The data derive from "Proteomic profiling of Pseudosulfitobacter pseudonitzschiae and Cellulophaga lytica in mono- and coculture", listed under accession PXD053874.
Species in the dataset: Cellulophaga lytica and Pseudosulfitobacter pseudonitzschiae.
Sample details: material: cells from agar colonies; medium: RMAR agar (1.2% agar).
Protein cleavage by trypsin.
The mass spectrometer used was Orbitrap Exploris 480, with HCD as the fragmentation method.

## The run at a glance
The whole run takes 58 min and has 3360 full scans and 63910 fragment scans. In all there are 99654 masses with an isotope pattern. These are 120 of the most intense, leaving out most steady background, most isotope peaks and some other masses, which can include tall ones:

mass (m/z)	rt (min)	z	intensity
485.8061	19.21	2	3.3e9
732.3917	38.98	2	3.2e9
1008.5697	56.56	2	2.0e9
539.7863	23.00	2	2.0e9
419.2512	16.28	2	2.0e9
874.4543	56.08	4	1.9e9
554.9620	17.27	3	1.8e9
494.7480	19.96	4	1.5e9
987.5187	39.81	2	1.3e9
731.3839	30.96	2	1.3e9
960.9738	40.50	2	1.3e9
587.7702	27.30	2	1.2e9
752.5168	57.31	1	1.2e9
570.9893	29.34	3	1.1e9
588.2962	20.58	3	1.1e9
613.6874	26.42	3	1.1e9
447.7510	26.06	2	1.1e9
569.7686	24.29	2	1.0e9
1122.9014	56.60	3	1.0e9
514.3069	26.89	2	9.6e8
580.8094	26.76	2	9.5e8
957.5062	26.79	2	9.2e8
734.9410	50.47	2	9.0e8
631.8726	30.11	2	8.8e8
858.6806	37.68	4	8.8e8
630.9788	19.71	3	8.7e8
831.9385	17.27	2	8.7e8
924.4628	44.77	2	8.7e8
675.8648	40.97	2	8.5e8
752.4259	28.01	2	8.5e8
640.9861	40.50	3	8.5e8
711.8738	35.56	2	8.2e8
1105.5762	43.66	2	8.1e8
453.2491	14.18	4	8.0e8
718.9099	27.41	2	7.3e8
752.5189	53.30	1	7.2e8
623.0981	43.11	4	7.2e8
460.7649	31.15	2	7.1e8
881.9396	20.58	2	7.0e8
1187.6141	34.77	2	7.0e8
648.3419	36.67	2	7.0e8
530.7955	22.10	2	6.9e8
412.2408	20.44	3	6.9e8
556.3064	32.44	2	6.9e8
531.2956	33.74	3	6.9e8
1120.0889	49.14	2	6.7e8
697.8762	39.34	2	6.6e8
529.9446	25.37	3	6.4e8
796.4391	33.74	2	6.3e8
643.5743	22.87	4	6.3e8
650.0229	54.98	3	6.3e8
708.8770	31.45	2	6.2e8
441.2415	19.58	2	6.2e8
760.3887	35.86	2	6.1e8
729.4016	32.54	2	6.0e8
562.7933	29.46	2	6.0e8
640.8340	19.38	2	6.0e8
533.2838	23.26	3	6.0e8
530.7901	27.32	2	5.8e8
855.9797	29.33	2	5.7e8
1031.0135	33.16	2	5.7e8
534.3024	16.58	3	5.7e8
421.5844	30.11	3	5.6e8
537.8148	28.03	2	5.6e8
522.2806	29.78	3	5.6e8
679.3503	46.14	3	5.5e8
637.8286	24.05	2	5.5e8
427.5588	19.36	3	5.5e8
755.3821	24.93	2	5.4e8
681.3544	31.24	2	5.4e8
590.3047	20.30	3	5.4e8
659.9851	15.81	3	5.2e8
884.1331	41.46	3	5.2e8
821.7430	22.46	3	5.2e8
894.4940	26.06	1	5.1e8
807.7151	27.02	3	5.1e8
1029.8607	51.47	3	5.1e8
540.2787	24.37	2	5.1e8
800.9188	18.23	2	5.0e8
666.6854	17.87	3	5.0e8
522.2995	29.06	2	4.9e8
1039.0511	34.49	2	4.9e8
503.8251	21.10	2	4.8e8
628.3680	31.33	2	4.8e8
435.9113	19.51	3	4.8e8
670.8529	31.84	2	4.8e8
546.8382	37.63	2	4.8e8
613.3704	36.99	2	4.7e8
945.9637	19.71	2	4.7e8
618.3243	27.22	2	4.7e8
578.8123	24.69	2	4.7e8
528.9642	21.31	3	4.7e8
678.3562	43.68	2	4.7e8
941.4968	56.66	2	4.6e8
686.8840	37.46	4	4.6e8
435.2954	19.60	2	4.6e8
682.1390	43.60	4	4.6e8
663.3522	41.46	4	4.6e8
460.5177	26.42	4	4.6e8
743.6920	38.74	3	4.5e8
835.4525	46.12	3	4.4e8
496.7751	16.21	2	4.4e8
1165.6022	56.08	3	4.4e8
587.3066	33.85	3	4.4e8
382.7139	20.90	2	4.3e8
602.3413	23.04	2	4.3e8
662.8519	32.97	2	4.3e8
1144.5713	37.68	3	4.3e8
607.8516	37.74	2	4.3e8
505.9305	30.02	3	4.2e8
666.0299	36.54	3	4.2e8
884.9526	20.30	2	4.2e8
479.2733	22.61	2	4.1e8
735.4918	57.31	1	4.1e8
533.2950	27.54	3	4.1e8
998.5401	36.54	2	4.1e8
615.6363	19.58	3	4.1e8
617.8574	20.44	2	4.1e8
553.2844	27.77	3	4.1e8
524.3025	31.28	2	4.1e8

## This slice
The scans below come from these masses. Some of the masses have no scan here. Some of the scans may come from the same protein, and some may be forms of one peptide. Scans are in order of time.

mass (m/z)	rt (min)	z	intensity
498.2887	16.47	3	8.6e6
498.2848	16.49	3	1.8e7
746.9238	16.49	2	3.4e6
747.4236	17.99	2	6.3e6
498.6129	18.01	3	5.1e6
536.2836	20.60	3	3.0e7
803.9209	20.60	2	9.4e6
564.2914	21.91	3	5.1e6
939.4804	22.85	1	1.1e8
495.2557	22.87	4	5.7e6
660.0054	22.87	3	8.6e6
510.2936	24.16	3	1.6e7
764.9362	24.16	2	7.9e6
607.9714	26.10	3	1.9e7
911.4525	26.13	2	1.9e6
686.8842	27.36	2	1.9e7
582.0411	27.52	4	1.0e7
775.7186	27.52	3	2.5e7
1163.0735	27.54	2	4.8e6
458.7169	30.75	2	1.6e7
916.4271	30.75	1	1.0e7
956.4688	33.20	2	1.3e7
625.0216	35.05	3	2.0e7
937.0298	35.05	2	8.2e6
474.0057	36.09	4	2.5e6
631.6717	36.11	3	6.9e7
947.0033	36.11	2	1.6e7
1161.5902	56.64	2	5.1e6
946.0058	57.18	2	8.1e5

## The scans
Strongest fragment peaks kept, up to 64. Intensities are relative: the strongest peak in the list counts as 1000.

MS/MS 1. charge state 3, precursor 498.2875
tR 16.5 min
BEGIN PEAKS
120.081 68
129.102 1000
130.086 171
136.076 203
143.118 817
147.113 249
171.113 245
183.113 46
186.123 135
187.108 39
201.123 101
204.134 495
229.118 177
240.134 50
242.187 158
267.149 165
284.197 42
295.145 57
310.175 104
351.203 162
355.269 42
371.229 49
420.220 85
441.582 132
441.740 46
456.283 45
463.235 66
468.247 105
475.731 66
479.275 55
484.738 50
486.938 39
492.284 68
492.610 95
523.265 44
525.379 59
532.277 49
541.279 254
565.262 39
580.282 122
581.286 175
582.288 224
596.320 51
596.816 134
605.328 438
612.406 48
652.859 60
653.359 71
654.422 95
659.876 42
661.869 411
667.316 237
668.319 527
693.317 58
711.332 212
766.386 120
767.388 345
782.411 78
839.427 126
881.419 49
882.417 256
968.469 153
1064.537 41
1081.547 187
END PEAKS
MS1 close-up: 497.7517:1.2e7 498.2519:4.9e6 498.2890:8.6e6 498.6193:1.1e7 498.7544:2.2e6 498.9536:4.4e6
Sequences that fit:
1. GLLKIEKENGTYK | confident
Explained peaks: y_1-H2O at 129.102, y_1-NH3 at 130.086, immonium Y at 136.076, a_2 at 143.118, y_1 at 147.113, b_2 at 171.113, internal LK at 242.187, b_3 at 284.197, y_2 at 310.175, internal LLK at 355.269, internal KIE at 371.229, y_7^2+ at 420.220, y_11^3+ at 441.582, b_8^2+ at 456.283, y_4 at 468.247, y_8-H2O^2+ at 475.731, y_12^3+ at 479.275, y_8^2+ at 484.738, p-H2O^3+ at 492.284, p-NH3^3+ at 492.610, b_5 at 525.379, y_9-H2O^2+ at 532.277, y_9^2+ at 541.279, y_5-NH3 at 565.262, y_5 at 582.288, y_10-H2O^2+ at 596.320, y_10-NH3^2+ at 596.816, y_10^2+ at 605.328, y_11-H2O^2+ at 652.859, y_11-NH3^2+ at 653.359, b_6 at 654.422, y_11^2+ at 661.869, y_6-H2O at 693.317, y_6 at 711.332, y_7 at 839.427, y_8 at 968.469, y_9 at 1081.547

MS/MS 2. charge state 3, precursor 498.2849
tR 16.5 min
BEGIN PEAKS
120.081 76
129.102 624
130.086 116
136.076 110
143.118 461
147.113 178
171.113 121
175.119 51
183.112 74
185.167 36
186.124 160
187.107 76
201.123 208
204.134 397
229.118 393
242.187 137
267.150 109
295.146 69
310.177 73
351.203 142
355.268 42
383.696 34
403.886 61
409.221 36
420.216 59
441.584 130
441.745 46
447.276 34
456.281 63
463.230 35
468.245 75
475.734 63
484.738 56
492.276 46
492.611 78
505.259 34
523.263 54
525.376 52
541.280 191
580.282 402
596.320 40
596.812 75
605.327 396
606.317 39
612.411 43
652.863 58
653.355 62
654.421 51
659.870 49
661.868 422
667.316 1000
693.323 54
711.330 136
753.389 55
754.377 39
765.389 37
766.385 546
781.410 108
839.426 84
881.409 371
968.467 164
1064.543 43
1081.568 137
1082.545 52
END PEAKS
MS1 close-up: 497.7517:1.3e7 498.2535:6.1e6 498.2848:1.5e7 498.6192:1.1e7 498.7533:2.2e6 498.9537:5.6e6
The same precursor as scan 1 and at about the same time. Shared peaks include that scan's y_7, y_7^2+, y_8, y_8^2+, y_9^2+, y_10^2+, y_11^2+ and y_11^3+.
Sequences that fit:
1. GLLKIEKENGTYK | confident
Explained peaks: y_1-H2O at 129.102, y_1-NH3 at 130.086, immonium Y at 136.076, a_2 at 143.118, y_1 at 147.113, b_2 at 171.113, y_2 at 310.177, internal LLK at 355.268, y_10^3+ at 403.886, y_7^2+ at 420.216, y_11^3+ at 441.584, b_8-H2O^2+ at 447.276, b_8^2+ at 456.281, y_4 at 468.245, y_8-H2O^2+ at 475.734, y_8^2+ at 484.738, p-H2O^3+ at 492.276, p-NH3^3+ at 492.611, b_5 at 525.376, y_9^2+ at 541.280, y_10-H2O^2+ at 596.320, y_10-NH3^2+ at 596.812, y_10^2+ at 605.327, y_11-H2O^2+ at 652.863, y_11-NH3^2+ at 653.355, b_6 at 654.421, y_11^2+ at 661.868, y_6-H2O at 693.323, y_6 at 711.330, y_7 at 839.426, y_8 at 968.467

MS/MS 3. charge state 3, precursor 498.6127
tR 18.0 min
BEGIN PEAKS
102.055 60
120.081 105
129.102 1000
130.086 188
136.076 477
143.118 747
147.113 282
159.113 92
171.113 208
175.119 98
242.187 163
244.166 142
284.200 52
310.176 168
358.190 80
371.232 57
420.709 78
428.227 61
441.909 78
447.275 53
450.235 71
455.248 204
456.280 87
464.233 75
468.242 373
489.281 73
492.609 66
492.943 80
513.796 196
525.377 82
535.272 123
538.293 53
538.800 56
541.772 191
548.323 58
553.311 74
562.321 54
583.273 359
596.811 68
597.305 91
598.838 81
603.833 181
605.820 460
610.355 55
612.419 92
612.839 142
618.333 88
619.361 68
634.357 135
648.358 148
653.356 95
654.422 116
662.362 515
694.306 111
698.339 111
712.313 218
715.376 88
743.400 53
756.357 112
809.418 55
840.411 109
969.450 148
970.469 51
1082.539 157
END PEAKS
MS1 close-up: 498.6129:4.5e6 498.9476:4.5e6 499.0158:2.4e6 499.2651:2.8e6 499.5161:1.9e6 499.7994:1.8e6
Relative to scan 1, this peptide measures about 0.98 Da heavier. Shared peaks include that scan's b_2, b_3, b_5, b_6, b_8^2+, y_1, y_2 and y_4. Shifted by that mass, divided by the ion's charge: scan 1's y_5 to 583.273, y_6 to 712.313, y_7 to 840.411, y_7^2+ to 420.709, y_8 to 969.450.
Sequences that fit:
1. GLLKIEKEN[Deamidated]GTYK | confident
Explained peaks: immonium E at 102.055, y_1-H2O at 129.102, y_1-NH3 at 130.086, immonium Y at 136.076, a_2 at 143.118, y_1 at 147.113, b_2 at 171.113, internal LK at 242.187, b_3 at 284.200, y_2 at 310.176, internal KIE at 371.232, y_7^2+ at 420.709, y_11^3+ at 441.909, b_8-H2O^2+ at 447.275, y_4-H2O at 450.235, b_8^2+ at 456.280, y_4 at 468.242, p-H2O^3+ at 492.609, p-H2O^3+ isotope at 492.943, b_9^2+ at 513.796, b_5 at 525.377, y_9^2+ at 541.772, y_5 at 583.273, y_10-H2O^2+ at 596.811, y_10-NH3^2+ at 597.305, y_10^2+ at 605.820, y_11-H2O^2+ at 653.356, b_6 at 654.422, y_11^2+ at 662.362, y_6-H2O at 694.306, y_6 at 712.313, y_7 at 840.411, y_8 at 969.450, y_9 at 1082.539

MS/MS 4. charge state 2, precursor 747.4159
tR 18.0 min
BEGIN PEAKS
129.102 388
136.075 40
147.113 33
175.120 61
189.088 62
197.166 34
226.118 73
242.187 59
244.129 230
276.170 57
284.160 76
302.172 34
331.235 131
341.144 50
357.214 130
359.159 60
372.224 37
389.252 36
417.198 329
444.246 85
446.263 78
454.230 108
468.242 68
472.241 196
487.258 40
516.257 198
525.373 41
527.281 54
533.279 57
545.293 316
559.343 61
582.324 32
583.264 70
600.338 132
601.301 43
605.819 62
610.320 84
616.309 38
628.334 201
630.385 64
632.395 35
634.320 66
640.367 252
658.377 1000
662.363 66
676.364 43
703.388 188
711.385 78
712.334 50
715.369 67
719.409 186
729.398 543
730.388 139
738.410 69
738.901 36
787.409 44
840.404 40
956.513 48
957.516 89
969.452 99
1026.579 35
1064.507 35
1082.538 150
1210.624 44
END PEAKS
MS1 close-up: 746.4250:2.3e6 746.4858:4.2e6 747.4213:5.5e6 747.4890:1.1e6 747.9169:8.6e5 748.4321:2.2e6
The same neutral mass as scan 3, at another charge and at about the same time. Recurring here: that scan's y_1, y_4, y_5, y_7, y_8, y_9, y_10^2+ and y_11^2+.
Sequences that fit:
1. GLLKIEKEN[Deamidated]GTYK | probable
Explained peaks: y_1-H2O at 129.102, immonium Y at 136.075, y_1 at 147.113, y_4 at 468.242, b_5 at 525.373, y_5 at 583.264, y_10^2+ at 605.819, y_11^2+ at 662.363, p-H2O^2+ at 738.410, p-NH3^2+ at 738.901, y_7 at 840.404, y_8 at 969.452, b_9 at 1026.579, y_9-H2O at 1064.507, y_9 at 1082.538, y_10 at 1210.624

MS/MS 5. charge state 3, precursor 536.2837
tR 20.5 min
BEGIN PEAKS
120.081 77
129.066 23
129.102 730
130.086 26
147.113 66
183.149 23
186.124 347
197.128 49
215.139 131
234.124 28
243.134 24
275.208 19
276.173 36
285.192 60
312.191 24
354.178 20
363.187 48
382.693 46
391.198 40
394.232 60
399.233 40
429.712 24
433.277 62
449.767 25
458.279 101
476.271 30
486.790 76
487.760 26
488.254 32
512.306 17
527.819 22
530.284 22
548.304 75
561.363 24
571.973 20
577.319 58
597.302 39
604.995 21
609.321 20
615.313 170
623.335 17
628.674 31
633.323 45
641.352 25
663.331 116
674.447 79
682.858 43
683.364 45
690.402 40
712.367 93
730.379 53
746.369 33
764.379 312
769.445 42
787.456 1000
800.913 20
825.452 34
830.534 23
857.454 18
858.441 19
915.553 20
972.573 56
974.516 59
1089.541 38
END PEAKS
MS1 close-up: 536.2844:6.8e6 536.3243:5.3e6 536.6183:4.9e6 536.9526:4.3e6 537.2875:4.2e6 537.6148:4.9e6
Sequences that fit:
1. EIFKDPITDDGTKK | confident
Explained peaks: immonium F at 120.081, y_1-H2O at 129.102, y_1-NH3 at 130.086, y_1 at 147.113, a_2 at 215.139, b_2 at 243.134, y_2 at 275.208, internal PIT at 312.191, y_7^2+ at 382.693, internal FKD at 391.198, y_4 at 433.277, y_9^2+ at 487.760, p-H2O^3+ at 530.284, y_5 at 548.304, y_11^2+ at 609.321, b_5-H2O at 615.313, b_5 at 633.323, y_6 at 663.331, y_12^2+ at 682.858, y_12^2+ isotope at 683.364, b_6-H2O at 712.367, b_6 at 730.379, y_7-H2O at 746.369, y_7 at 764.379, b_7-H2O at 825.452, y_9 at 974.516, y_10 at 1089.541

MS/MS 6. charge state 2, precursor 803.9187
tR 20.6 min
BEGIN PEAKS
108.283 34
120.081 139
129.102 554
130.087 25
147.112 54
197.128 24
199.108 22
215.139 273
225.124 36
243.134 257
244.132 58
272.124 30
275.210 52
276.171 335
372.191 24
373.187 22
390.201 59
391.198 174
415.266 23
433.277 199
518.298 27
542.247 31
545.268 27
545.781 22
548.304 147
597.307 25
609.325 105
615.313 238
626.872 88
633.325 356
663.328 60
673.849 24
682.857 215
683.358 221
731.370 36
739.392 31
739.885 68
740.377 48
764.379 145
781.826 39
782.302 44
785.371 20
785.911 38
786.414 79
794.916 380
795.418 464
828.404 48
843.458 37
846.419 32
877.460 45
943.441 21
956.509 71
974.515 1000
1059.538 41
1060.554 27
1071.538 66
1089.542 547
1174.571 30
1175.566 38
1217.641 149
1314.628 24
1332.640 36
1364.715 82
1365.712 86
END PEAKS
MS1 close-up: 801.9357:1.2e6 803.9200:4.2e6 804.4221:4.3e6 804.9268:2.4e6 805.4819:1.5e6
The same neutral mass as scan 5, in a different charge state and at about the same time. Shared peaks include scan 5's y_4, y_5, y_6, y_7, y_9, y_10, y_11^2+ and y_12^2+.
Sequences that fit:
1. EIFKDPITDDGTKK | confident
Explained peaks: immonium F at 120.081, y_1-H2O at 129.102, y_1-NH3 at 130.087, y_1 at 147.112, a_2 at 215.139, b_2-H2O at 225.124, b_2 at 243.134, y_2 at 275.210, internal FK at 276.171, b_3-H2O at 372.191, b_3 at 390.201, internal FKD at 391.198, y_4-H2O at 415.266, y_4 at 433.277, b_4 at 518.298, internal PITDD at 542.247, y_10^2+ at 545.268, y_5 at 548.304, y_11^2+ at 609.325, b_5-H2O at 615.313, b_5 at 633.325, y_6 at 663.328, y_12-H2O^2+ at 673.849, y_12^2+ at 682.857, y_12^2+ isotope at 683.358, y_13^2+ at 739.392, y_7 at 764.379, p-H2O^2+ at 794.916, p-NH3^2+ at 795.418, b_7 at 843.458, y_8 at 877.460, y_9-H2O at 956.509, y_9 at 974.515, b_9 at 1059.538, y_10-H2O at 1071.538, y_10 at 1089.542, b_10 at 1174.571, b_10 isotope at 1175.566, y_11 at 1217.641, b_12-H2O at 1314.628, b_12 at 1332.640, y_12 at 1364.715, y_12 isotope at 1365.712

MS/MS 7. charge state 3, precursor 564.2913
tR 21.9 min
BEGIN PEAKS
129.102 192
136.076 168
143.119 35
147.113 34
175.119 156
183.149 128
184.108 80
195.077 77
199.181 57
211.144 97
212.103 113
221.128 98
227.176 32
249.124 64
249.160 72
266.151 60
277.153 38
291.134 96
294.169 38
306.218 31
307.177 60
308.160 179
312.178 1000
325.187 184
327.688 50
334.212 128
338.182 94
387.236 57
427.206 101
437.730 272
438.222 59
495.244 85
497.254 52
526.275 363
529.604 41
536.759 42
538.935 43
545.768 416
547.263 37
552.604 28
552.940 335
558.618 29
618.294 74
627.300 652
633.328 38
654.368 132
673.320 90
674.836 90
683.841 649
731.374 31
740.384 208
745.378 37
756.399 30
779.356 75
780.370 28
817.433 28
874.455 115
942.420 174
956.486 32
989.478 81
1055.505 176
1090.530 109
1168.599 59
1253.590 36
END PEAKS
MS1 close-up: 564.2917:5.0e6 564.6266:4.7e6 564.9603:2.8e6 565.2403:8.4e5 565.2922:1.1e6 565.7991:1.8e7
Sequences that fit:
1. NPLLYTDGYKVDHR | confident
Explained peaks: immonium Y at 136.076, y_1 at 175.119, internal PL-CO at 183.149, a_2 at 184.108, b_2-NH3 at 195.077, internal LL-CO at 199.181, internal PL at 211.144, b_2 at 212.103, internal LL at 227.176, internal LY-CO at 249.160, internal LY at 277.153, y_2-H2O at 294.169, b_3-H2O at 307.177, b_3-NH3 at 308.160, y_2 at 312.178, b_3 at 325.187, y_5^2+ at 327.688, y_3 at 427.206, y_7^2+ at 437.730, y_8^2+ at 495.244, y_4 at 526.275, y_9-H2O^2+ at 536.759, y_9^2+ at 545.768, p-NH3^3+ at 558.618, y_10-H2O^2+ at 618.294, y_10^2+ at 627.300, y_5 at 654.368, y_11-H2O^2+ at 674.836, y_11^2+ at 683.841, y_12-H2O^2+ at 731.374, y_12^2+ at 740.384, y_6 at 817.433, y_7 at 874.455, y_8 at 989.478, y_9 at 1090.530, y_10 at 1253.590

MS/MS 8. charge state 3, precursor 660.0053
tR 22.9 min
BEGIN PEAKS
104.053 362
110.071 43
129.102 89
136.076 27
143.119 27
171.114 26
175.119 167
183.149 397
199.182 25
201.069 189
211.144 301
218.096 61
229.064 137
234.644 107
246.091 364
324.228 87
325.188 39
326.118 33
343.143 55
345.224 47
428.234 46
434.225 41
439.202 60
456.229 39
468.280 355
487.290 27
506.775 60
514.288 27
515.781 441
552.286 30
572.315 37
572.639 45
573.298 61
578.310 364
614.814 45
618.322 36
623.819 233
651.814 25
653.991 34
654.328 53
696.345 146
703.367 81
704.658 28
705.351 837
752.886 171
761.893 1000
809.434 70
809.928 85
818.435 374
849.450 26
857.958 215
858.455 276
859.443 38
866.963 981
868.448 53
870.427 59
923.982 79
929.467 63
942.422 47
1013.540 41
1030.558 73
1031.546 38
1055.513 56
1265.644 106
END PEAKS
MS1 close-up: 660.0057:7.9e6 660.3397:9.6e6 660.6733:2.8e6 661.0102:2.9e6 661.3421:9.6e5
Sequences that fit:
1. MNPLLYTDGYKVDHRR | confident
Explained peaks: immonium M at 104.053, immonium H at 110.071, immonium Y at 136.076, y_1 at 175.119, internal PL-CO at 183.149, internal PL at 211.144, a_2 at 218.096, b_2-NH3 at 229.064, y_3^2+ at 234.644, b_2 at 246.091, internal PLL at 324.228, internal NPL at 325.188, b_3-NH3 at 326.118, b_3 at 343.143, a_4 at 428.234, b_4-NH3 at 439.202, b_4 at 456.229, y_3 at 468.280, internal PLLY at 487.290, y_8-H2O^2+ at 506.775, y_8^2+ at 515.781, b_5-NH3 at 552.286, y_9^2+ at 573.298, y_14^3+ at 578.310, y_10-H2O^2+ at 614.814, y_10^2+ at 623.819, p-NH3^3+ at 654.328, y_11-H2O^2+ at 696.345, internal PLLYTD at 703.367, y_11^2+ at 705.351, y_12-H2O^2+ at 752.886, y_12^2+ at 761.893, y_13-H2O^2+ at 809.434, y_13-NH3^2+ at 809.928, y_13^2+ at 818.435, y_14-H2O^2+ at 857.958, y_14-NH3^2+ at 858.455, y_14^2+ at 866.963, y_15^2+ at 923.982, y_8 at 1030.558

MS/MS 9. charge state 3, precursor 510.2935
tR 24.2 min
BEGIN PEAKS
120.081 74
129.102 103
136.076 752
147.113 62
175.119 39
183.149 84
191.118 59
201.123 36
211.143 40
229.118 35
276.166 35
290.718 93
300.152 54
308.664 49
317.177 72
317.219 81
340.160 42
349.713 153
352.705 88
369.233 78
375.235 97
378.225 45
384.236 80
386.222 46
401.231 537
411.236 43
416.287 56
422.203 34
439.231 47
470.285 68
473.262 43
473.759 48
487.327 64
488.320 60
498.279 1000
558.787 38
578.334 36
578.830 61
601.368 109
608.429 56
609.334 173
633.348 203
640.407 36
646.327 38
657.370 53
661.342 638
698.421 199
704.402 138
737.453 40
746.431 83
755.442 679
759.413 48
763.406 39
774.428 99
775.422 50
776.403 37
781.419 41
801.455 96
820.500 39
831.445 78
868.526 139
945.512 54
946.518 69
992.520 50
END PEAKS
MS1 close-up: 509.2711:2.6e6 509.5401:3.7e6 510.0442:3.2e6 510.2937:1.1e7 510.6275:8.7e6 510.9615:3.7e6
Sequences that fit:
1. RINNYLGPNAVGIK | confident
Explained peaks: y_1-H2O at 129.102, immonium Y at 136.076, y_1 at 147.113, y_3 at 317.219, internal GPNA at 340.160, y_7^2+ at 349.713, y_8^2+ at 378.225, b_3 at 384.236, y_4 at 416.287, internal PNAVG at 439.231, a_4 at 470.285, y_5 at 487.327, b_4 at 498.279, y_6 at 601.368, a_5 at 633.348, b_5 at 661.342, y_7 at 698.421, a_6 at 746.431, y_8 at 755.442, b_6 at 774.428, b_7 at 831.445, y_9 at 868.526

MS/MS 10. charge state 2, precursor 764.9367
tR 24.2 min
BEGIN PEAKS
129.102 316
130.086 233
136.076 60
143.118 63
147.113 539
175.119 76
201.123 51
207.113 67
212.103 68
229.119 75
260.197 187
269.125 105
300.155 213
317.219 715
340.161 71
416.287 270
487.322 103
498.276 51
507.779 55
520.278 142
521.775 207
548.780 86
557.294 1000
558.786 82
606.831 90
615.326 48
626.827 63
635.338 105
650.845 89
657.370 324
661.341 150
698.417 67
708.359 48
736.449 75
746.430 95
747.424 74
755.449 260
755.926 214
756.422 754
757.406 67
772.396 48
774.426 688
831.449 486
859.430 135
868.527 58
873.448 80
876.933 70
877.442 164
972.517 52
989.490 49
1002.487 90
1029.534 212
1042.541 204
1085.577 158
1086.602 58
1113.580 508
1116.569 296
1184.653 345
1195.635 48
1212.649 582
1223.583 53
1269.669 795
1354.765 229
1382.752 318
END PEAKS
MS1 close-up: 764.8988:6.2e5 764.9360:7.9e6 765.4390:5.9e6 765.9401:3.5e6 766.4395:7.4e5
Same neutral mass as scan 9, in a different charge state and at about the same time. Recurring here: scan 9's b_6, b_7, y_1, y_3, y_4, y_5, y_7 and y_9.
Sequences that fit:
1. RINNYLGPNAVGIK | confident
Explained peaks: y_1-H2O at 129.102, y_1-NH3 at 130.086, immonium Y at 136.076, y_1 at 147.113, internal PN at 212.103, y_2 at 260.197, internal GPN at 269.125, y_3 at 317.219, internal GPNA at 340.161, y_4 at 416.287, y_5 at 487.322, b_4 at 498.276, b_9^2+ at 521.775, b_10-NH3^2+ at 548.780, b_10^2+ at 557.294, b_11^2+ at 606.831, b_12-NH3^2+ at 626.827, b_12^2+ at 635.338, b_5 at 661.341, y_7 at 698.417, a_6 at 746.430, p-H2O^2+ at 755.926, p-NH3^2+ at 756.422, b_6-NH3 at 757.406, b_6 at 774.426, b_7 at 831.449, y_9 at 868.527, b_9 at 1042.541, b_10 at 1113.580, a_11 at 1184.653, b_11 at 1212.649, b_12 at 1269.669, a_13 at 1354.765, b_13 at 1382.752

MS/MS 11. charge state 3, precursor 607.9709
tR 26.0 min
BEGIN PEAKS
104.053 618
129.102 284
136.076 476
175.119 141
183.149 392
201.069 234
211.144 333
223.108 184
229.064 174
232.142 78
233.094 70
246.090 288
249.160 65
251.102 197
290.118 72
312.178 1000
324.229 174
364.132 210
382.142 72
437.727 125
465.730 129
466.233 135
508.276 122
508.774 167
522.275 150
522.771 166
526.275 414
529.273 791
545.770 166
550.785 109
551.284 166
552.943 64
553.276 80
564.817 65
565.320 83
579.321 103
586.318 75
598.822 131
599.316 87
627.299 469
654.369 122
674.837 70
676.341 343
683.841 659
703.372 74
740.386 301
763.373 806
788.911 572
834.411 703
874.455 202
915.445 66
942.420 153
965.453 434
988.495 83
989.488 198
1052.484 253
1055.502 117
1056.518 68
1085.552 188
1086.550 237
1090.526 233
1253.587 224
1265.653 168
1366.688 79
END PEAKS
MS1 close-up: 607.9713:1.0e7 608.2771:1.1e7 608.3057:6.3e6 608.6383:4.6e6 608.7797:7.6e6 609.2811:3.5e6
Compared with scan 7, this peptide measures about 131.04 Da heavier. The peaks in common include scan 7's y_7^2+, y_8, y_9, y_9^2+, y_10, y_10^2+, y_11^2+ and y_12^2+.
Sequences that fit:
1. MNPLLYTDGYKVDHR | confident
Explained peaks: immonium M at 104.053, immonium Y at 136.076, y_1 at 175.119, internal PL-CO at 183.149, internal PL at 211.144, b_2-NH3 at 229.064, b_2 at 246.090, y_2 at 312.178, internal PLL at 324.229, y_7^2+ at 437.727, y_4 at 526.275, y_9^2+ at 545.770, y_10^2+ at 627.299, y_5 at 654.369, y_11-H2O^2+ at 674.837, y_11^2+ at 683.841, y_12^2+ at 740.386, y_13^2+ at 788.911, y_7 at 874.455, y_8 at 989.488, y_9 at 1090.526, y_10 at 1253.587, y_11 at 1366.688

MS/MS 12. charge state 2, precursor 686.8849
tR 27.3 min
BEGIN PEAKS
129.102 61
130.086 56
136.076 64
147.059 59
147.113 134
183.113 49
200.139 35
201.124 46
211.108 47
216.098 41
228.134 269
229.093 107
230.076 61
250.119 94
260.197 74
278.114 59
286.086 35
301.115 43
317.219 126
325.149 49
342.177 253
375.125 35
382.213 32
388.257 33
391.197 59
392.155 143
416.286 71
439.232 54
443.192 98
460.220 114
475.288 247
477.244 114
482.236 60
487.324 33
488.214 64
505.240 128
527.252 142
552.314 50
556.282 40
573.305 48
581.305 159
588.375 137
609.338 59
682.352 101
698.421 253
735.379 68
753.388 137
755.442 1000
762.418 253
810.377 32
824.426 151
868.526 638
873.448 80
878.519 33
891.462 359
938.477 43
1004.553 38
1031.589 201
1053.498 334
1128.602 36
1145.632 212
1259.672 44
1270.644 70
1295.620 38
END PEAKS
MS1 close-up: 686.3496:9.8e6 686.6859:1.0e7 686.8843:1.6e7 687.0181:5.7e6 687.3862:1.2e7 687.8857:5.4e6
Against scan 9, the neutral mass is about 156.10 Da lighter. The peaks in common include scan 9's y_1, y_3, y_4, y_5, y_7, y_8 and y_9. Shifted by that mass: scan 9's b_3 to 228.134 (b_2 here), b_4 to 342.177 (b_3 here), b_5 to 505.240 (b_4 here).
Sequences that fit:
1. INNYLGPNAVGIK | confident
Explained peaks: y_1-H2O at 129.102, y_1-NH3 at 130.086, immonium Y at 136.076, y_1 at 147.113, a_2 at 200.139, b_2-NH3 at 211.108, b_2 at 228.134, internal NN at 229.093, internal NY-CO at 250.119, y_2 at 260.197, internal NY at 278.114, y_3 at 317.219, b_3-NH3 at 325.149, b_3 at 342.177, internal NYL at 391.197, internal NNY at 392.155, y_4 at 416.286, internal PNAVG at 439.232, a_4 at 477.244, y_5 at 487.324, b_4-NH3 at 488.214, b_4 at 505.240, internal PNAVGI at 552.314, y_7 at 698.421, y_8 at 755.442, y_9 at 868.526, y_10 at 1031.589, y_11-NH3 at 1128.602, y_11 at 1145.632, y_12 at 1259.672

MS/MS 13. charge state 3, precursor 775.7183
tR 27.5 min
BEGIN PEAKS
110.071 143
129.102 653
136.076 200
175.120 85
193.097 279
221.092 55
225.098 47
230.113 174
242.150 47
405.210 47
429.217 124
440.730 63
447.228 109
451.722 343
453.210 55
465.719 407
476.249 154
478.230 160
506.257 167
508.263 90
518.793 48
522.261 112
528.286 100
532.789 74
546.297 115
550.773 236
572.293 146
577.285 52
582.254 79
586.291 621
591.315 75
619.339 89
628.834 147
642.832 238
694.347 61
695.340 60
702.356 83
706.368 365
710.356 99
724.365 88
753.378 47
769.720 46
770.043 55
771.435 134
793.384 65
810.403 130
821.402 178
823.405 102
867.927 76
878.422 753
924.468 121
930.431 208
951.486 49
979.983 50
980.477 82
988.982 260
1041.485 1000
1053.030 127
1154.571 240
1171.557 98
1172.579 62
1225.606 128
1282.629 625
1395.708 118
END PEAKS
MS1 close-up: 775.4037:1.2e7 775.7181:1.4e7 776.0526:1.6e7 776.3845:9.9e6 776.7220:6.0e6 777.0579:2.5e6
Sequences that fit:
1. GYKELDSHIGAIYGDSITTER | confident
Explained peaks: immonium H at 110.071, immonium Y at 136.076, y_1 at 175.120, a_2 at 193.097, b_2 at 221.092, internal SH at 225.098, internal IGA at 242.150, y_3 at 405.210, internal LDSH at 453.210, b_8^2+ at 465.719, b_4 at 478.230, y_4 at 506.257, b_9^2+ at 522.261, b_10^2+ at 550.773, b_11-H2O^2+ at 577.285, b_11^2+ at 586.291, b_5 at 591.315, y_5 at 619.339, b_12^2+ at 642.832, y_19^3+ at 702.356, y_6 at 706.368, b_13^2+ at 724.365, p-H2O^3+ at 769.720, p-NH3^3+ at 770.043, y_7 at 821.402, y_16^2+ at 867.927, y_8 at 878.422, y_17^2+ at 924.468, b_8 at 930.431, y_18-H2O^2+ at 979.983, y_18-NH3^2+ at 980.477, y_18^2+ at 988.982, y_9 at 1041.485, y_19^2+ at 1053.030, y_10 at 1154.571, y_11 at 1225.606, y_12 at 1282.629, y_13 at 1395.708

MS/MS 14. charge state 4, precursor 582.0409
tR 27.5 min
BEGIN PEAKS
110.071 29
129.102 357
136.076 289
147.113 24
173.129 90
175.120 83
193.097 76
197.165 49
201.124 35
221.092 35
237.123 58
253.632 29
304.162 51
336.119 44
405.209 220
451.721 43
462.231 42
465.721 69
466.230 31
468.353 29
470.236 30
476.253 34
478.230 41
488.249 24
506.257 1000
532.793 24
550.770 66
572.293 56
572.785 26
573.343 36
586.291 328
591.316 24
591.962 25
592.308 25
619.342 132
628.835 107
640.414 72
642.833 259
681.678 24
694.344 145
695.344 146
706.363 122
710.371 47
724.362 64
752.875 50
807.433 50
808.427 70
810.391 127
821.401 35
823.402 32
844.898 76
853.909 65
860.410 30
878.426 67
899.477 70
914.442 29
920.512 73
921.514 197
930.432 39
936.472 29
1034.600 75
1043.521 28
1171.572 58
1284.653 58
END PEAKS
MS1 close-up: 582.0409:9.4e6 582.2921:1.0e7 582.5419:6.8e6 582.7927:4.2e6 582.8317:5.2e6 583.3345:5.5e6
Same neutral mass as scan 13, at another charge and at about the same time. Recurring here: scan 13's b_13^2+, y_1, y_3, y_4, y_5, y_6, y_7 and y_8.
Sequences that fit:
1. GYKELDSHIGAIYGDSITTER | confident
Explained peaks: immonium H at 110.071, immonium Y at 136.076, internal SI-CO at 173.129, y_1 at 175.120, a_2 at 193.097, internal SI at 201.124, b_2 at 221.092, y_4^2+ at 253.632, y_2 at 304.162, internal YGD at 336.119, y_3 at 405.209, b_8^2+ at 465.721, b_4 at 478.230, y_4-H2O at 488.249, y_4 at 506.257, b_10^2+ at 550.770, b_11^2+ at 586.291, b_5 at 591.316, y_5 at 619.342, b_12^2+ at 642.833, y_6 at 706.363, b_13^2+ at 724.362, b_14^2+ at 752.875, b_15^2+ at 810.391, y_7 at 821.401, b_16-H2O^2+ at 844.898, b_16^2+ at 853.909, y_8-H2O at 860.410, y_8 at 878.426, b_8 at 930.432, b_9 at 1043.521, b_11 at 1171.572, b_12 at 1284.653

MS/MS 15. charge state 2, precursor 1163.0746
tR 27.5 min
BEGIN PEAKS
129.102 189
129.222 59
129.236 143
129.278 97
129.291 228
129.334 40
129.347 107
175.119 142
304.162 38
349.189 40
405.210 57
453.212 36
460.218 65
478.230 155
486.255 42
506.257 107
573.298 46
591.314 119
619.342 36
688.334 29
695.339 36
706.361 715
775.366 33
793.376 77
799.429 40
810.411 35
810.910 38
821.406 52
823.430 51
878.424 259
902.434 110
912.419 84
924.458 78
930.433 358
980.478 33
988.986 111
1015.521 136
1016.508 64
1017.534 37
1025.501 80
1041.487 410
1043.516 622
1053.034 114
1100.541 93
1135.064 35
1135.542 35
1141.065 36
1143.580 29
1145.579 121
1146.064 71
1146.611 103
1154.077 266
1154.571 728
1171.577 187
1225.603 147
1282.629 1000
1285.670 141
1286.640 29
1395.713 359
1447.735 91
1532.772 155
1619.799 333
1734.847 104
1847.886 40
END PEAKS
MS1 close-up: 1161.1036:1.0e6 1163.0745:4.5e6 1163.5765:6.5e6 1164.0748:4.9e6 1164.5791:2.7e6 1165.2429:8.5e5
The same neutral mass as scan 14, in a different charge state and at about the same time. The peaks in common include that scan's b_11, y_1, y_2, y_3, y_4, y_5, y_7 and y_8.
Sequences that fit:
1. GYKELDSHIGAIYGDSITTER | confident
Explained peaks: y_1 at 175.119, y_2 at 304.162, b_3 at 349.189, y_3 at 405.210, internal LDSH at 453.212, b_4-H2O at 460.218, b_4 at 478.230, internal KELD at 486.255, y_4 at 506.257, b_5-H2O at 573.298, b_5 at 591.314, y_5 at 619.342, b_6-H2O at 688.334, b_7-H2O at 775.366, b_7 at 793.376, y_15^2+ at 810.411, y_15^2+ isotope at 810.910, y_7 at 821.406, y_8 at 878.424, a_8 at 902.434, b_8-H2O at 912.419, y_17^2+ at 924.458, b_8 at 930.433, y_18-NH3^2+ at 980.478, y_18^2+ at 988.986, a_9 at 1015.521, b_9-H2O at 1025.501, y_9 at 1041.487, b_9 at 1043.516, y_19^2+ at 1053.034, b_10 at 1100.541, a_11 at 1143.580, p-H2O^2+ at 1154.077, y_10 at 1154.571, b_11 at 1171.577, y_11 at 1225.603, y_12 at 1282.629, y_13 at 1395.713, b_13 at 1447.735, y_14 at 1532.772, y_16 at 1734.847

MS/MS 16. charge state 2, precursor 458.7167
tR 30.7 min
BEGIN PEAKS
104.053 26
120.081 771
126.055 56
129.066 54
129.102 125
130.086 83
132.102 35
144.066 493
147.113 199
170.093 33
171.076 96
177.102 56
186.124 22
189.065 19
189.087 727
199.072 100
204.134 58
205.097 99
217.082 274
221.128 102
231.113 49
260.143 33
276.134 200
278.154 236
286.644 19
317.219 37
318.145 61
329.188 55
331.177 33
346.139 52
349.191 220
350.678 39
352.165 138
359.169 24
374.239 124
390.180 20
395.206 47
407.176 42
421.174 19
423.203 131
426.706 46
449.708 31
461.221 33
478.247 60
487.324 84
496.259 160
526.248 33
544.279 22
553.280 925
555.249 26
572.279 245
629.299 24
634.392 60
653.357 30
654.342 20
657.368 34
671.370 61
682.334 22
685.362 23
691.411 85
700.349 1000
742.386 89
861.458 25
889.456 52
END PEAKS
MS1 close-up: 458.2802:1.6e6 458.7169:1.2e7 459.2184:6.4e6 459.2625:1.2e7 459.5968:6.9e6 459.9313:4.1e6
Sequences that fit:
1. DTFGFAMK | confident
Explained peaks: immonium M at 104.053, immonium F at 120.081, y_1-H2O at 129.102, y_1-NH3 at 130.086, y_1 at 147.113, internal FG-CO at 177.102, a_2 at 189.087, b_2-H2O at 199.072, internal FG at 205.097, b_2 at 217.082, y_2-H2O at 260.143, internal GFA at 276.134, y_2 at 278.154, y_3-H2O at 331.177, b_3-H2O at 346.139, y_3 at 349.191, y_6^2+ at 350.678, internal FGF at 352.165, internal GFAM at 407.176, b_4 at 421.174, internal FGFA at 423.203, p-H2O^2+ at 449.708, y_4-H2O at 478.247, y_4 at 496.259, y_5 at 553.280, y_6 at 700.349

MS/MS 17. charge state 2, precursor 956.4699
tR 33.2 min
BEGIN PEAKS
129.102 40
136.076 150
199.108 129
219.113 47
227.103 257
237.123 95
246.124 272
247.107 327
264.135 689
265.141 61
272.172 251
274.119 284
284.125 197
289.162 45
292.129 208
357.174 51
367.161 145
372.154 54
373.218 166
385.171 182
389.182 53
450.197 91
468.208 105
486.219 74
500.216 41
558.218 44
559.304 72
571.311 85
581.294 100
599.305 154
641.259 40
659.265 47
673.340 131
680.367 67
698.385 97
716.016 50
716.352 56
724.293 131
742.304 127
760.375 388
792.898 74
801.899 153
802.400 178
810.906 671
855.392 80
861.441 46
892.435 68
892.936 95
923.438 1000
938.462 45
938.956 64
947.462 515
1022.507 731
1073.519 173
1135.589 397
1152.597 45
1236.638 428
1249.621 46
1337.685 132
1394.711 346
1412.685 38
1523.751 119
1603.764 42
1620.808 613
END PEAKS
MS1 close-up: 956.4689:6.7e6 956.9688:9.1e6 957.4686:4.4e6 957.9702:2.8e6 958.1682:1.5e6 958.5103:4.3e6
Sequences that fit:
1. QYPEGTTLVYSNWTPR | confident
Explained peaks: immonium Y at 136.076, internal TP at 199.108, internal PE at 227.103, a_2 at 264.135, y_2 at 272.172, b_2-H2O at 274.119, internal PEG at 284.125, b_2 at 292.129, b_3-NH3 at 372.154, y_3 at 373.218, internal PEGT at 385.171, b_3 at 389.182, internal PEGTT at 486.219, b_4-H2O at 500.216, b_5-NH3 at 558.218, y_4 at 559.304, internal PEGTTL at 599.305, b_6-NH3 at 659.265, y_5 at 673.340, y_6 at 760.375, y_14-H2O^2+ at 801.899, y_14-H2O^2+ isotope at 802.400, y_14^2+ at 810.906, y_15^2+ at 892.435, y_15^2+ isotope at 892.936, y_7 at 923.438, p-H2O^2+ at 947.462, y_8 at 1022.507, y_9 at 1135.589, y_10 at 1236.638, y_11 at 1337.685, y_12 at 1394.711, y_13 at 1523.751, y_14-NH3 at 1603.764, y_14 at 1620.808

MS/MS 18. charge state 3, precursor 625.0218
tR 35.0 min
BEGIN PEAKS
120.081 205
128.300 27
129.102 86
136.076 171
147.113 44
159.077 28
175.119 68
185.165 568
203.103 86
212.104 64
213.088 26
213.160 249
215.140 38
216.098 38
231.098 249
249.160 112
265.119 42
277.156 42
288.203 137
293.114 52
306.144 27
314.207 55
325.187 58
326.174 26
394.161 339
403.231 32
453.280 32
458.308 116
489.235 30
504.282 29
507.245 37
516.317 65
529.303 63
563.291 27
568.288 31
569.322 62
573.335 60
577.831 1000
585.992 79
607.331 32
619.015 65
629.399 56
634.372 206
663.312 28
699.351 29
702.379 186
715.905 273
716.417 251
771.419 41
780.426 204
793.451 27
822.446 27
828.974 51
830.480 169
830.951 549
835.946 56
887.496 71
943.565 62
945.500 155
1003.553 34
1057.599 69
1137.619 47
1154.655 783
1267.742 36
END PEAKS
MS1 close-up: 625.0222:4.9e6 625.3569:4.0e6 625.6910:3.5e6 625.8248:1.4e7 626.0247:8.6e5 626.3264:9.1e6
Sequences that fit:
1. VLTEYLPNLKEDVLAR | confident
Explained peaks: immonium Y at 136.076, y_1 at 175.119, a_2 at 185.165, internal TE-CO at 203.103, internal PN at 212.104, internal TE-H2O at 213.088, b_2 at 213.160, internal LT at 215.140, internal TE at 231.098, internal YL-CO at 249.160, internal EY-CO at 265.119, internal YL at 277.156, internal EY at 293.114, b_3 at 314.207, internal LPN at 325.187, internal TEY at 394.161, internal PNLK at 453.280, y_4 at 458.308, internal LTEY at 507.245, y_9^2+ at 529.303, y_10-NH3^2+ at 569.322, y_5 at 573.335, y_10^2+ at 577.831, p-H2O^3+ at 619.015, y_11^2+ at 634.372, y_6 at 702.379, y_12^2+ at 715.905, y_13-H2O^2+ at 771.419, y_13^2+ at 780.426, y_7 at 830.480, y_14^2+ at 830.951, y_15^2+ at 887.496, y_8 at 943.565, y_9 at 1057.599, y_10-NH3 at 1137.619, y_10 at 1154.655, y_11 at 1267.742

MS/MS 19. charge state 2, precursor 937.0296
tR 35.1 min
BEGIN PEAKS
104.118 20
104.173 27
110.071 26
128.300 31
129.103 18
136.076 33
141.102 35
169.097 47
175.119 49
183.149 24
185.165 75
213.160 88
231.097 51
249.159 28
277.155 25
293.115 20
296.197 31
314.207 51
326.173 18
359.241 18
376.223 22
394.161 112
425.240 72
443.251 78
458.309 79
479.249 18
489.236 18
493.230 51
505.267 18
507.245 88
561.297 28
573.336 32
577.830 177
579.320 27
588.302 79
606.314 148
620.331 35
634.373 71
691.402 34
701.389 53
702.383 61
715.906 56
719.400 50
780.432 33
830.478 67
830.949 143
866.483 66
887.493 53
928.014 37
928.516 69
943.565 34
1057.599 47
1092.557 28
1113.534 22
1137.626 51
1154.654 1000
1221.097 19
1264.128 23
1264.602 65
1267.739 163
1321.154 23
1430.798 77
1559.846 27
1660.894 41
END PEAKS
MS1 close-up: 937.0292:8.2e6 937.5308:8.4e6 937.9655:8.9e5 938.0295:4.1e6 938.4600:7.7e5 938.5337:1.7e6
Same neutral mass as scan 18, in a different charge state and at about the same time. The peaks in common include that scan's y_10, y_10^2+, y_11, y_11^2+, y_12^2+, y_13^2+, y_14^2+ and y_15^2+.
Sequences that fit:
1. VLTEYLPNLKEDVLAR | confident
Explained peaks: immonium Y at 136.076, y_1 at 175.119, a_2 at 185.165, b_2 at 213.160, internal TE at 231.097, internal YL-CO at 249.159, internal YL at 277.155, internal EY at 293.115, b_3-H2O at 296.197, b_3 at 314.207, y_3 at 359.241, internal TEY at 394.161, b_4-H2O at 425.240, b_4 at 443.251, y_4 at 458.309, internal LTEY at 507.245, y_5 at 573.336, y_10^2+ at 577.830, b_5-H2O at 588.302, b_5 at 606.314, y_11^2+ at 634.373, a_6 at 691.402, b_6-H2O at 701.389, y_6 at 702.383, y_12^2+ at 715.906, b_6 at 719.400, y_13^2+ at 780.432, y_7 at 830.478, y_14^2+ at 830.949, y_15^2+ at 887.493, p-H2O^2+ at 928.014, p-NH3^2+ at 928.516, y_8 at 943.565, y_9 at 1057.599, y_10-NH3 at 1137.626, y_10 at 1154.654, y_11 at 1267.739, y_12 at 1430.798, y_13 at 1559.846, y_14 at 1660.894

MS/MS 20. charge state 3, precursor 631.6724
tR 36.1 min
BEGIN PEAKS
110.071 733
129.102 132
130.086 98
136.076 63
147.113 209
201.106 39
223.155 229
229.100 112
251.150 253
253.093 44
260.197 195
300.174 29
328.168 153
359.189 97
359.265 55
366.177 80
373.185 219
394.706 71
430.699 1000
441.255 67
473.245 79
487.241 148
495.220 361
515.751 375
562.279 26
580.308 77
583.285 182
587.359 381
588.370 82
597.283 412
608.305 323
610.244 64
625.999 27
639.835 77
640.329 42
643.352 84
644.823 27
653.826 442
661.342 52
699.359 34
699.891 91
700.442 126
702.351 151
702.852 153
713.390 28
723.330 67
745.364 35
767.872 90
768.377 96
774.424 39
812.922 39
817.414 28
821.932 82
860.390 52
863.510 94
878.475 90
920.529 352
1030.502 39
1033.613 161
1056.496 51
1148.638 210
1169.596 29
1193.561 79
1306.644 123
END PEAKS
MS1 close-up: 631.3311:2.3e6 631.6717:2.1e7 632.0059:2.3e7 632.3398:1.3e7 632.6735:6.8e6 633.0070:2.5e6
Sequences that fit:
1. HIEDLHDLGYLPMVIK | confident
Explained peaks: immonium H at 110.071, y_1-H2O at 129.102, y_1-NH3 at 130.086, immonium Y at 136.076, y_1 at 147.113, internal PM-CO at 201.106, a_2 at 223.155, internal PM at 229.100, b_2 at 251.150, internal HD at 253.093, y_2 at 260.197, internal PMV at 328.168, y_3 at 359.265, internal DLH at 366.177, b_6^2+ at 373.185, b_7^2+ at 430.699, internal LPMV at 441.255, b_8^2+ at 487.241, b_4 at 495.220, b_9^2+ at 515.751, a_5 at 580.308, y_5 at 587.359, b_10^2+ at 597.283, b_5 at 608.305, p-NH3^3+ at 625.999, y_11^2+ at 643.352, b_11-H2O^2+ at 644.823, b_11^2+ at 653.826, y_12^2+ at 699.891, y_6 at 700.442, b_12^2+ at 702.351, b_12^2+ isotope at 702.852, b_6 at 745.364, b_13^2+ at 767.872, b_13^2+ isotope at 768.377, y_14-H2O^2+ at 812.922, b_14^2+ at 817.414, y_14^2+ at 821.932, b_7 at 860.390, y_7 at 863.510, y_15^2+ at 878.475, y_8 at 920.529, b_9 at 1030.502, y_9 at 1033.613, y_10 at 1148.638, b_10 at 1193.561, b_11 at 1306.644

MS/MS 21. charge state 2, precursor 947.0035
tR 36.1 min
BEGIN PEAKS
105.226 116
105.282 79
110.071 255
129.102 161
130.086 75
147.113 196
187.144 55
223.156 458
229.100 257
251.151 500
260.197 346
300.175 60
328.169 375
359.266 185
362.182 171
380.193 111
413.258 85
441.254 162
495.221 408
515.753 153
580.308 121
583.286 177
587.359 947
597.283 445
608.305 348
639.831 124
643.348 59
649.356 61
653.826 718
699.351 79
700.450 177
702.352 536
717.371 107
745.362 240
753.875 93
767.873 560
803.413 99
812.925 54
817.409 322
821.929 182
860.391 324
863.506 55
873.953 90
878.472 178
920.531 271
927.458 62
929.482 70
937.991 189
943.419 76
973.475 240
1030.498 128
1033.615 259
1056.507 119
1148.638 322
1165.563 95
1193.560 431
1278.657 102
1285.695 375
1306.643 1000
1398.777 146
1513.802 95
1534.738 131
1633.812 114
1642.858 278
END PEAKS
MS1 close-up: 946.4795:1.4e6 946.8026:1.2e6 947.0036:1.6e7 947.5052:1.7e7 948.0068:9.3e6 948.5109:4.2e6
The same neutral mass as scan 20, in a different charge state and at about the same time. The peaks in common include that scan's y_6, y_7, y_8, y_9, y_10, y_11^2+, y_14^2+ and y_15^2+.
Sequences that fit:
1. HIEDLHDLGYLPMVIK | confident
Explained peaks: immonium H at 110.071, y_1-H2O at 129.102, y_1-NH3 at 130.086, y_1 at 147.113, a_2 at 223.156, internal PM at 229.100, b_2 at 251.151, y_2 at 260.197, internal PMV at 328.169, y_3 at 359.266, b_3-H2O at 362.182, b_3 at 380.193, internal LPMV at 441.254, b_4 at 495.221, b_9^2+ at 515.753, a_5 at 580.308, y_5 at 587.359, b_10^2+ at 597.283, b_5 at 608.305, y_11^2+ at 643.348, b_11^2+ at 653.826, y_6 at 700.450, b_12^2+ at 702.352, a_6 at 717.371, b_6 at 745.362, b_13^2+ at 767.873, y_14-H2O^2+ at 812.925, b_14^2+ at 817.409, y_14^2+ at 821.929, b_7 at 860.391, y_7 at 863.506, b_15^2+ at 873.953, y_15^2+ at 878.472, y_8 at 920.531, p-H2O^2+ at 937.991, b_8 at 973.475, b_9 at 1030.498, y_9 at 1033.615, y_10 at 1148.638, a_10 at 1165.563, b_10 at 1193.560, a_11 at 1278.657, y_11 at 1285.695, b_11 at 1306.643, y_12 at 1398.777, y_13 at 1513.802, b_13 at 1534.738, b_14 at 1633.812, y_14 at 1642.858

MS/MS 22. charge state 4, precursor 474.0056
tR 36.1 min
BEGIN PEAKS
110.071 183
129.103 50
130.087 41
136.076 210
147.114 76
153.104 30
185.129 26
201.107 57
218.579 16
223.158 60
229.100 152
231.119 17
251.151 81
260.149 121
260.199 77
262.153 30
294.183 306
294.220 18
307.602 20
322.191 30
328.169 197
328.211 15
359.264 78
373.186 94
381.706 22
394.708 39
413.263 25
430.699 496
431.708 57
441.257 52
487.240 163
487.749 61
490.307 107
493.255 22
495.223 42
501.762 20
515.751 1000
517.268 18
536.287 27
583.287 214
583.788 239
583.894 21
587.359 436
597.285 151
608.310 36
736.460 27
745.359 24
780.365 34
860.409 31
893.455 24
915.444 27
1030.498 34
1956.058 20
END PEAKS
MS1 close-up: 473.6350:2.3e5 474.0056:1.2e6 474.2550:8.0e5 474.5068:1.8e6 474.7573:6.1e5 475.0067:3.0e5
Same neutral mass as scan 21, at another charge and at about the same time. The peaks in common include that scan's b_6, b_9, b_9^2+, b_10^2+, y_1, y_2, y_3 and y_5.
Sequences that fit:
1. HIEDLHDLGYLPMVIK | confident
Explained peaks: immonium H at 110.071, y_1-H2O at 129.103, y_1-NH3 at 130.087, immonium Y at 136.076, y_1 at 147.114, internal PM-CO at 201.107, a_2 at 223.158, internal PM at 229.100, b_2 at 251.151, y_2 at 260.199, y_5^2+ at 294.183, internal PMV at 328.169, y_3 at 359.264, b_6^2+ at 373.186, b_7^2+ at 430.699, internal LPMV at 441.257, b_8^2+ at 487.240, y_4 at 490.307, b_4 at 495.223, b_9^2+ at 515.751, y_5 at 587.359, b_10^2+ at 597.285, b_5 at 608.310, b_6 at 745.359, b_9 at 1030.498

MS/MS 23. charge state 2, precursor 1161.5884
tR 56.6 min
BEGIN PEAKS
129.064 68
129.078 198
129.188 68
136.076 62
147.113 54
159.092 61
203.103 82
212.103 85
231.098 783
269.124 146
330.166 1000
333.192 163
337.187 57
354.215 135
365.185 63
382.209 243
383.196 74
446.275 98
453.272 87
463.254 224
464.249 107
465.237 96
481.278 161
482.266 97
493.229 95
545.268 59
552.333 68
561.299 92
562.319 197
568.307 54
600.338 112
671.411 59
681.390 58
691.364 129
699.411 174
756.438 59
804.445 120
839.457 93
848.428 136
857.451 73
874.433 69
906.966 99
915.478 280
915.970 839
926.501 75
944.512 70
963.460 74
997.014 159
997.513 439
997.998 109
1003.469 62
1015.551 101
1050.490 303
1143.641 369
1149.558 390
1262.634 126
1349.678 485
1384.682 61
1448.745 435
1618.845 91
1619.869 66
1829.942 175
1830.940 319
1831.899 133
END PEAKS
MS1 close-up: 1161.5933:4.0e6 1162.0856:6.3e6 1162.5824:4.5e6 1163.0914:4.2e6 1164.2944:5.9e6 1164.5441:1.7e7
Sequences that fit:
1. TEVYPNGIVSIVSDTWDLWK | confident
Explained peaks: immonium Y at 136.076, y_1 at 147.113, immonium W at 159.092, a_2 at 203.103, internal PN at 212.103, b_2 at 231.098, internal PNG at 269.124, b_3 at 330.166, y_2 at 333.192, internal PNGI at 382.209, y_3 at 446.275, a_4 at 465.237, internal PNGIV at 481.278, b_4 at 493.229, y_4 at 561.299, internal PNGIVS at 568.307, y_6 at 848.428, b_8 at 874.433, y_16-NH3^2+ at 906.966, y_16^2+ at 915.478, y_7 at 963.460, y_17^2+ at 997.014, y_8 at 1050.490, y_9 at 1149.558, y_10 at 1262.634, y_11 at 1349.678, y_12 at 1448.745, y_14 at 1618.845, y_16 at 1829.942, y_16 isotope at 1830.940

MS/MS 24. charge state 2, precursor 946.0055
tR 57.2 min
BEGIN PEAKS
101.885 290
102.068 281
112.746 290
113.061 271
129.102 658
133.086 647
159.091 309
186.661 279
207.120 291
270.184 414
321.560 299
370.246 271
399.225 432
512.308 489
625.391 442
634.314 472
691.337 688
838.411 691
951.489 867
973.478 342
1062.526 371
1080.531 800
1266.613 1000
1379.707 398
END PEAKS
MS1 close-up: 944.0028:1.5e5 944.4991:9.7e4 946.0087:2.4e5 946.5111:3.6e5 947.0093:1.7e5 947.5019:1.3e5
Sequences that fit:
1. GVIELLWEIFGGQTNSK | confident
Explained peaks: a_2 at 129.102, immonium W at 159.091, b_3 at 270.184, b_4 at 399.225, b_5 at 512.308, b_6 at 625.391, y_6 at 634.314, y_7 at 691.337, y_8 at 838.411, y_9 at 951.489, y_10-H2O at 1062.526, y_10 at 1080.531, y_11 at 1266.613, y_12 at 1379.707

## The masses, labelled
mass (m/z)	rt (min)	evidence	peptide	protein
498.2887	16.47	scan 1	GLLKIEKENGTYK	Nicotinamide phosphoribosyltransferase (F0RAW4)
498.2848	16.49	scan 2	GLLKIEKENGTYK	Nicotinamide phosphoribosyltransferase (F0RAW4)
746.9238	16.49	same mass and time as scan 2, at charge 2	GLLKIEKENGTYK	Nicotinamide phosphoribosyltransferase (F0RAW4)
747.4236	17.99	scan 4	GLLKIEKEN[Deamidated]GTYK	Nicotinamide phosphoribosyltransferase (F0RAW4)
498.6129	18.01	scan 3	GLLKIEKEN[Deamidated]GTYK	Nicotinamide phosphoribosyltransferase (F0RAW4)
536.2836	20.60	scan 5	EIFKDPITDDGTKK	Nicotinamide phosphoribosyltransferase (F0RAW4)
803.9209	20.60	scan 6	EIFKDPITDDGTKK	Nicotinamide phosphoribosyltransferase (F0RAW4)
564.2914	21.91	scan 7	NPLLYTDGYKVDHR	Nicotinamide phosphoribosyltransferase (F0RAW4)
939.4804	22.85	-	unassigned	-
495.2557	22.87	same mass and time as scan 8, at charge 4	MNPLLYTDGYKVDHRR	Nicotinamide phosphoribosyltransferase (F0RAW4)
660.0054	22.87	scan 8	MNPLLYTDGYKVDHRR	Nicotinamide phosphoribosyltransferase (F0RAW4)
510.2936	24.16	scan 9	RINNYLGPNAVGIK	Nicotinamide phosphoribosyltransferase (F0RAW4)
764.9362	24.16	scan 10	RINNYLGPNAVGIK	Nicotinamide phosphoribosyltransferase (F0RAW4)
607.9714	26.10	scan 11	MNPLLYTDGYKVDHR	Nicotinamide phosphoribosyltransferase (F0RAW4)
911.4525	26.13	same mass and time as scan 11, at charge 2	MNPLLYTDGYKVDHR	Nicotinamide phosphoribosyltransferase (F0RAW4)
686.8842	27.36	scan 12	INNYLGPNAVGIK	Nicotinamide phosphoribosyltransferase (F0RAW4)
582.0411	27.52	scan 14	GYKELDSHIGAIYGDSITTER	Nicotinamide phosphoribosyltransferase (F0RAW4)
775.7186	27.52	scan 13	GYKELDSHIGAIYGDSITTER	Nicotinamide phosphoribosyltransferase (F0RAW4)
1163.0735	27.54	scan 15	GYKELDSHIGAIYGDSITTER	Nicotinamide phosphoribosyltransferase (F0RAW4)
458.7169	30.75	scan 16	DTFGFAMK	Nicotinamide phosphoribosyltransferase (F0RAW4)
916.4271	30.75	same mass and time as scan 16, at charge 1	DTFGFAMK	Nicotinamide phosphoribosyltransferase (F0RAW4)
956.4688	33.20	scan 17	QYPEGTTLVYSNWTPR	Nicotinamide phosphoribosyltransferase (F0RAW4)
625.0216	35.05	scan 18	VLTEYLPNLKEDVLAR	Nicotinamide phosphoribosyltransferase (F0RAW4)
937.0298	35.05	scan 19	VLTEYLPNLKEDVLAR	Nicotinamide phosphoribosyltransferase (F0RAW4)
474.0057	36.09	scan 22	HIEDLHDLGYLPMVIK	Nicotinamide phosphoribosyltransferase (F0RAW4)
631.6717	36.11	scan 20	HIEDLHDLGYLPMVIK	Nicotinamide phosphoribosyltransferase (F0RAW4)
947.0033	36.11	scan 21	HIEDLHDLGYLPMVIK	Nicotinamide phosphoribosyltransferase (F0RAW4)
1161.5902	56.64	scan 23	TEVYPNGIVSIVSDTWDLWK	Nicotinamide phosphoribosyltransferase (F0RAW4)
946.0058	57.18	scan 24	GVIELLWEIFGGQTNSK	Nicotinamide phosphoribosyltransferase (F0RAW4)

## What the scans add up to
- Scans 1, 2, 3, 4, 5, 6, 7, 8, 9, 10, 11, 12, 13, 14, 15, 16, 17, 18, 19, 20, 21, 22, 23 and 24: 14 peptides of Nicotinamide phosphoribosyltransferase (Celly_1696, F0RAW4). These scans cover residues 1-32, 78-107, 260-295, 326-363, 396-403, 415-428 and 432-444 of its 482 residues.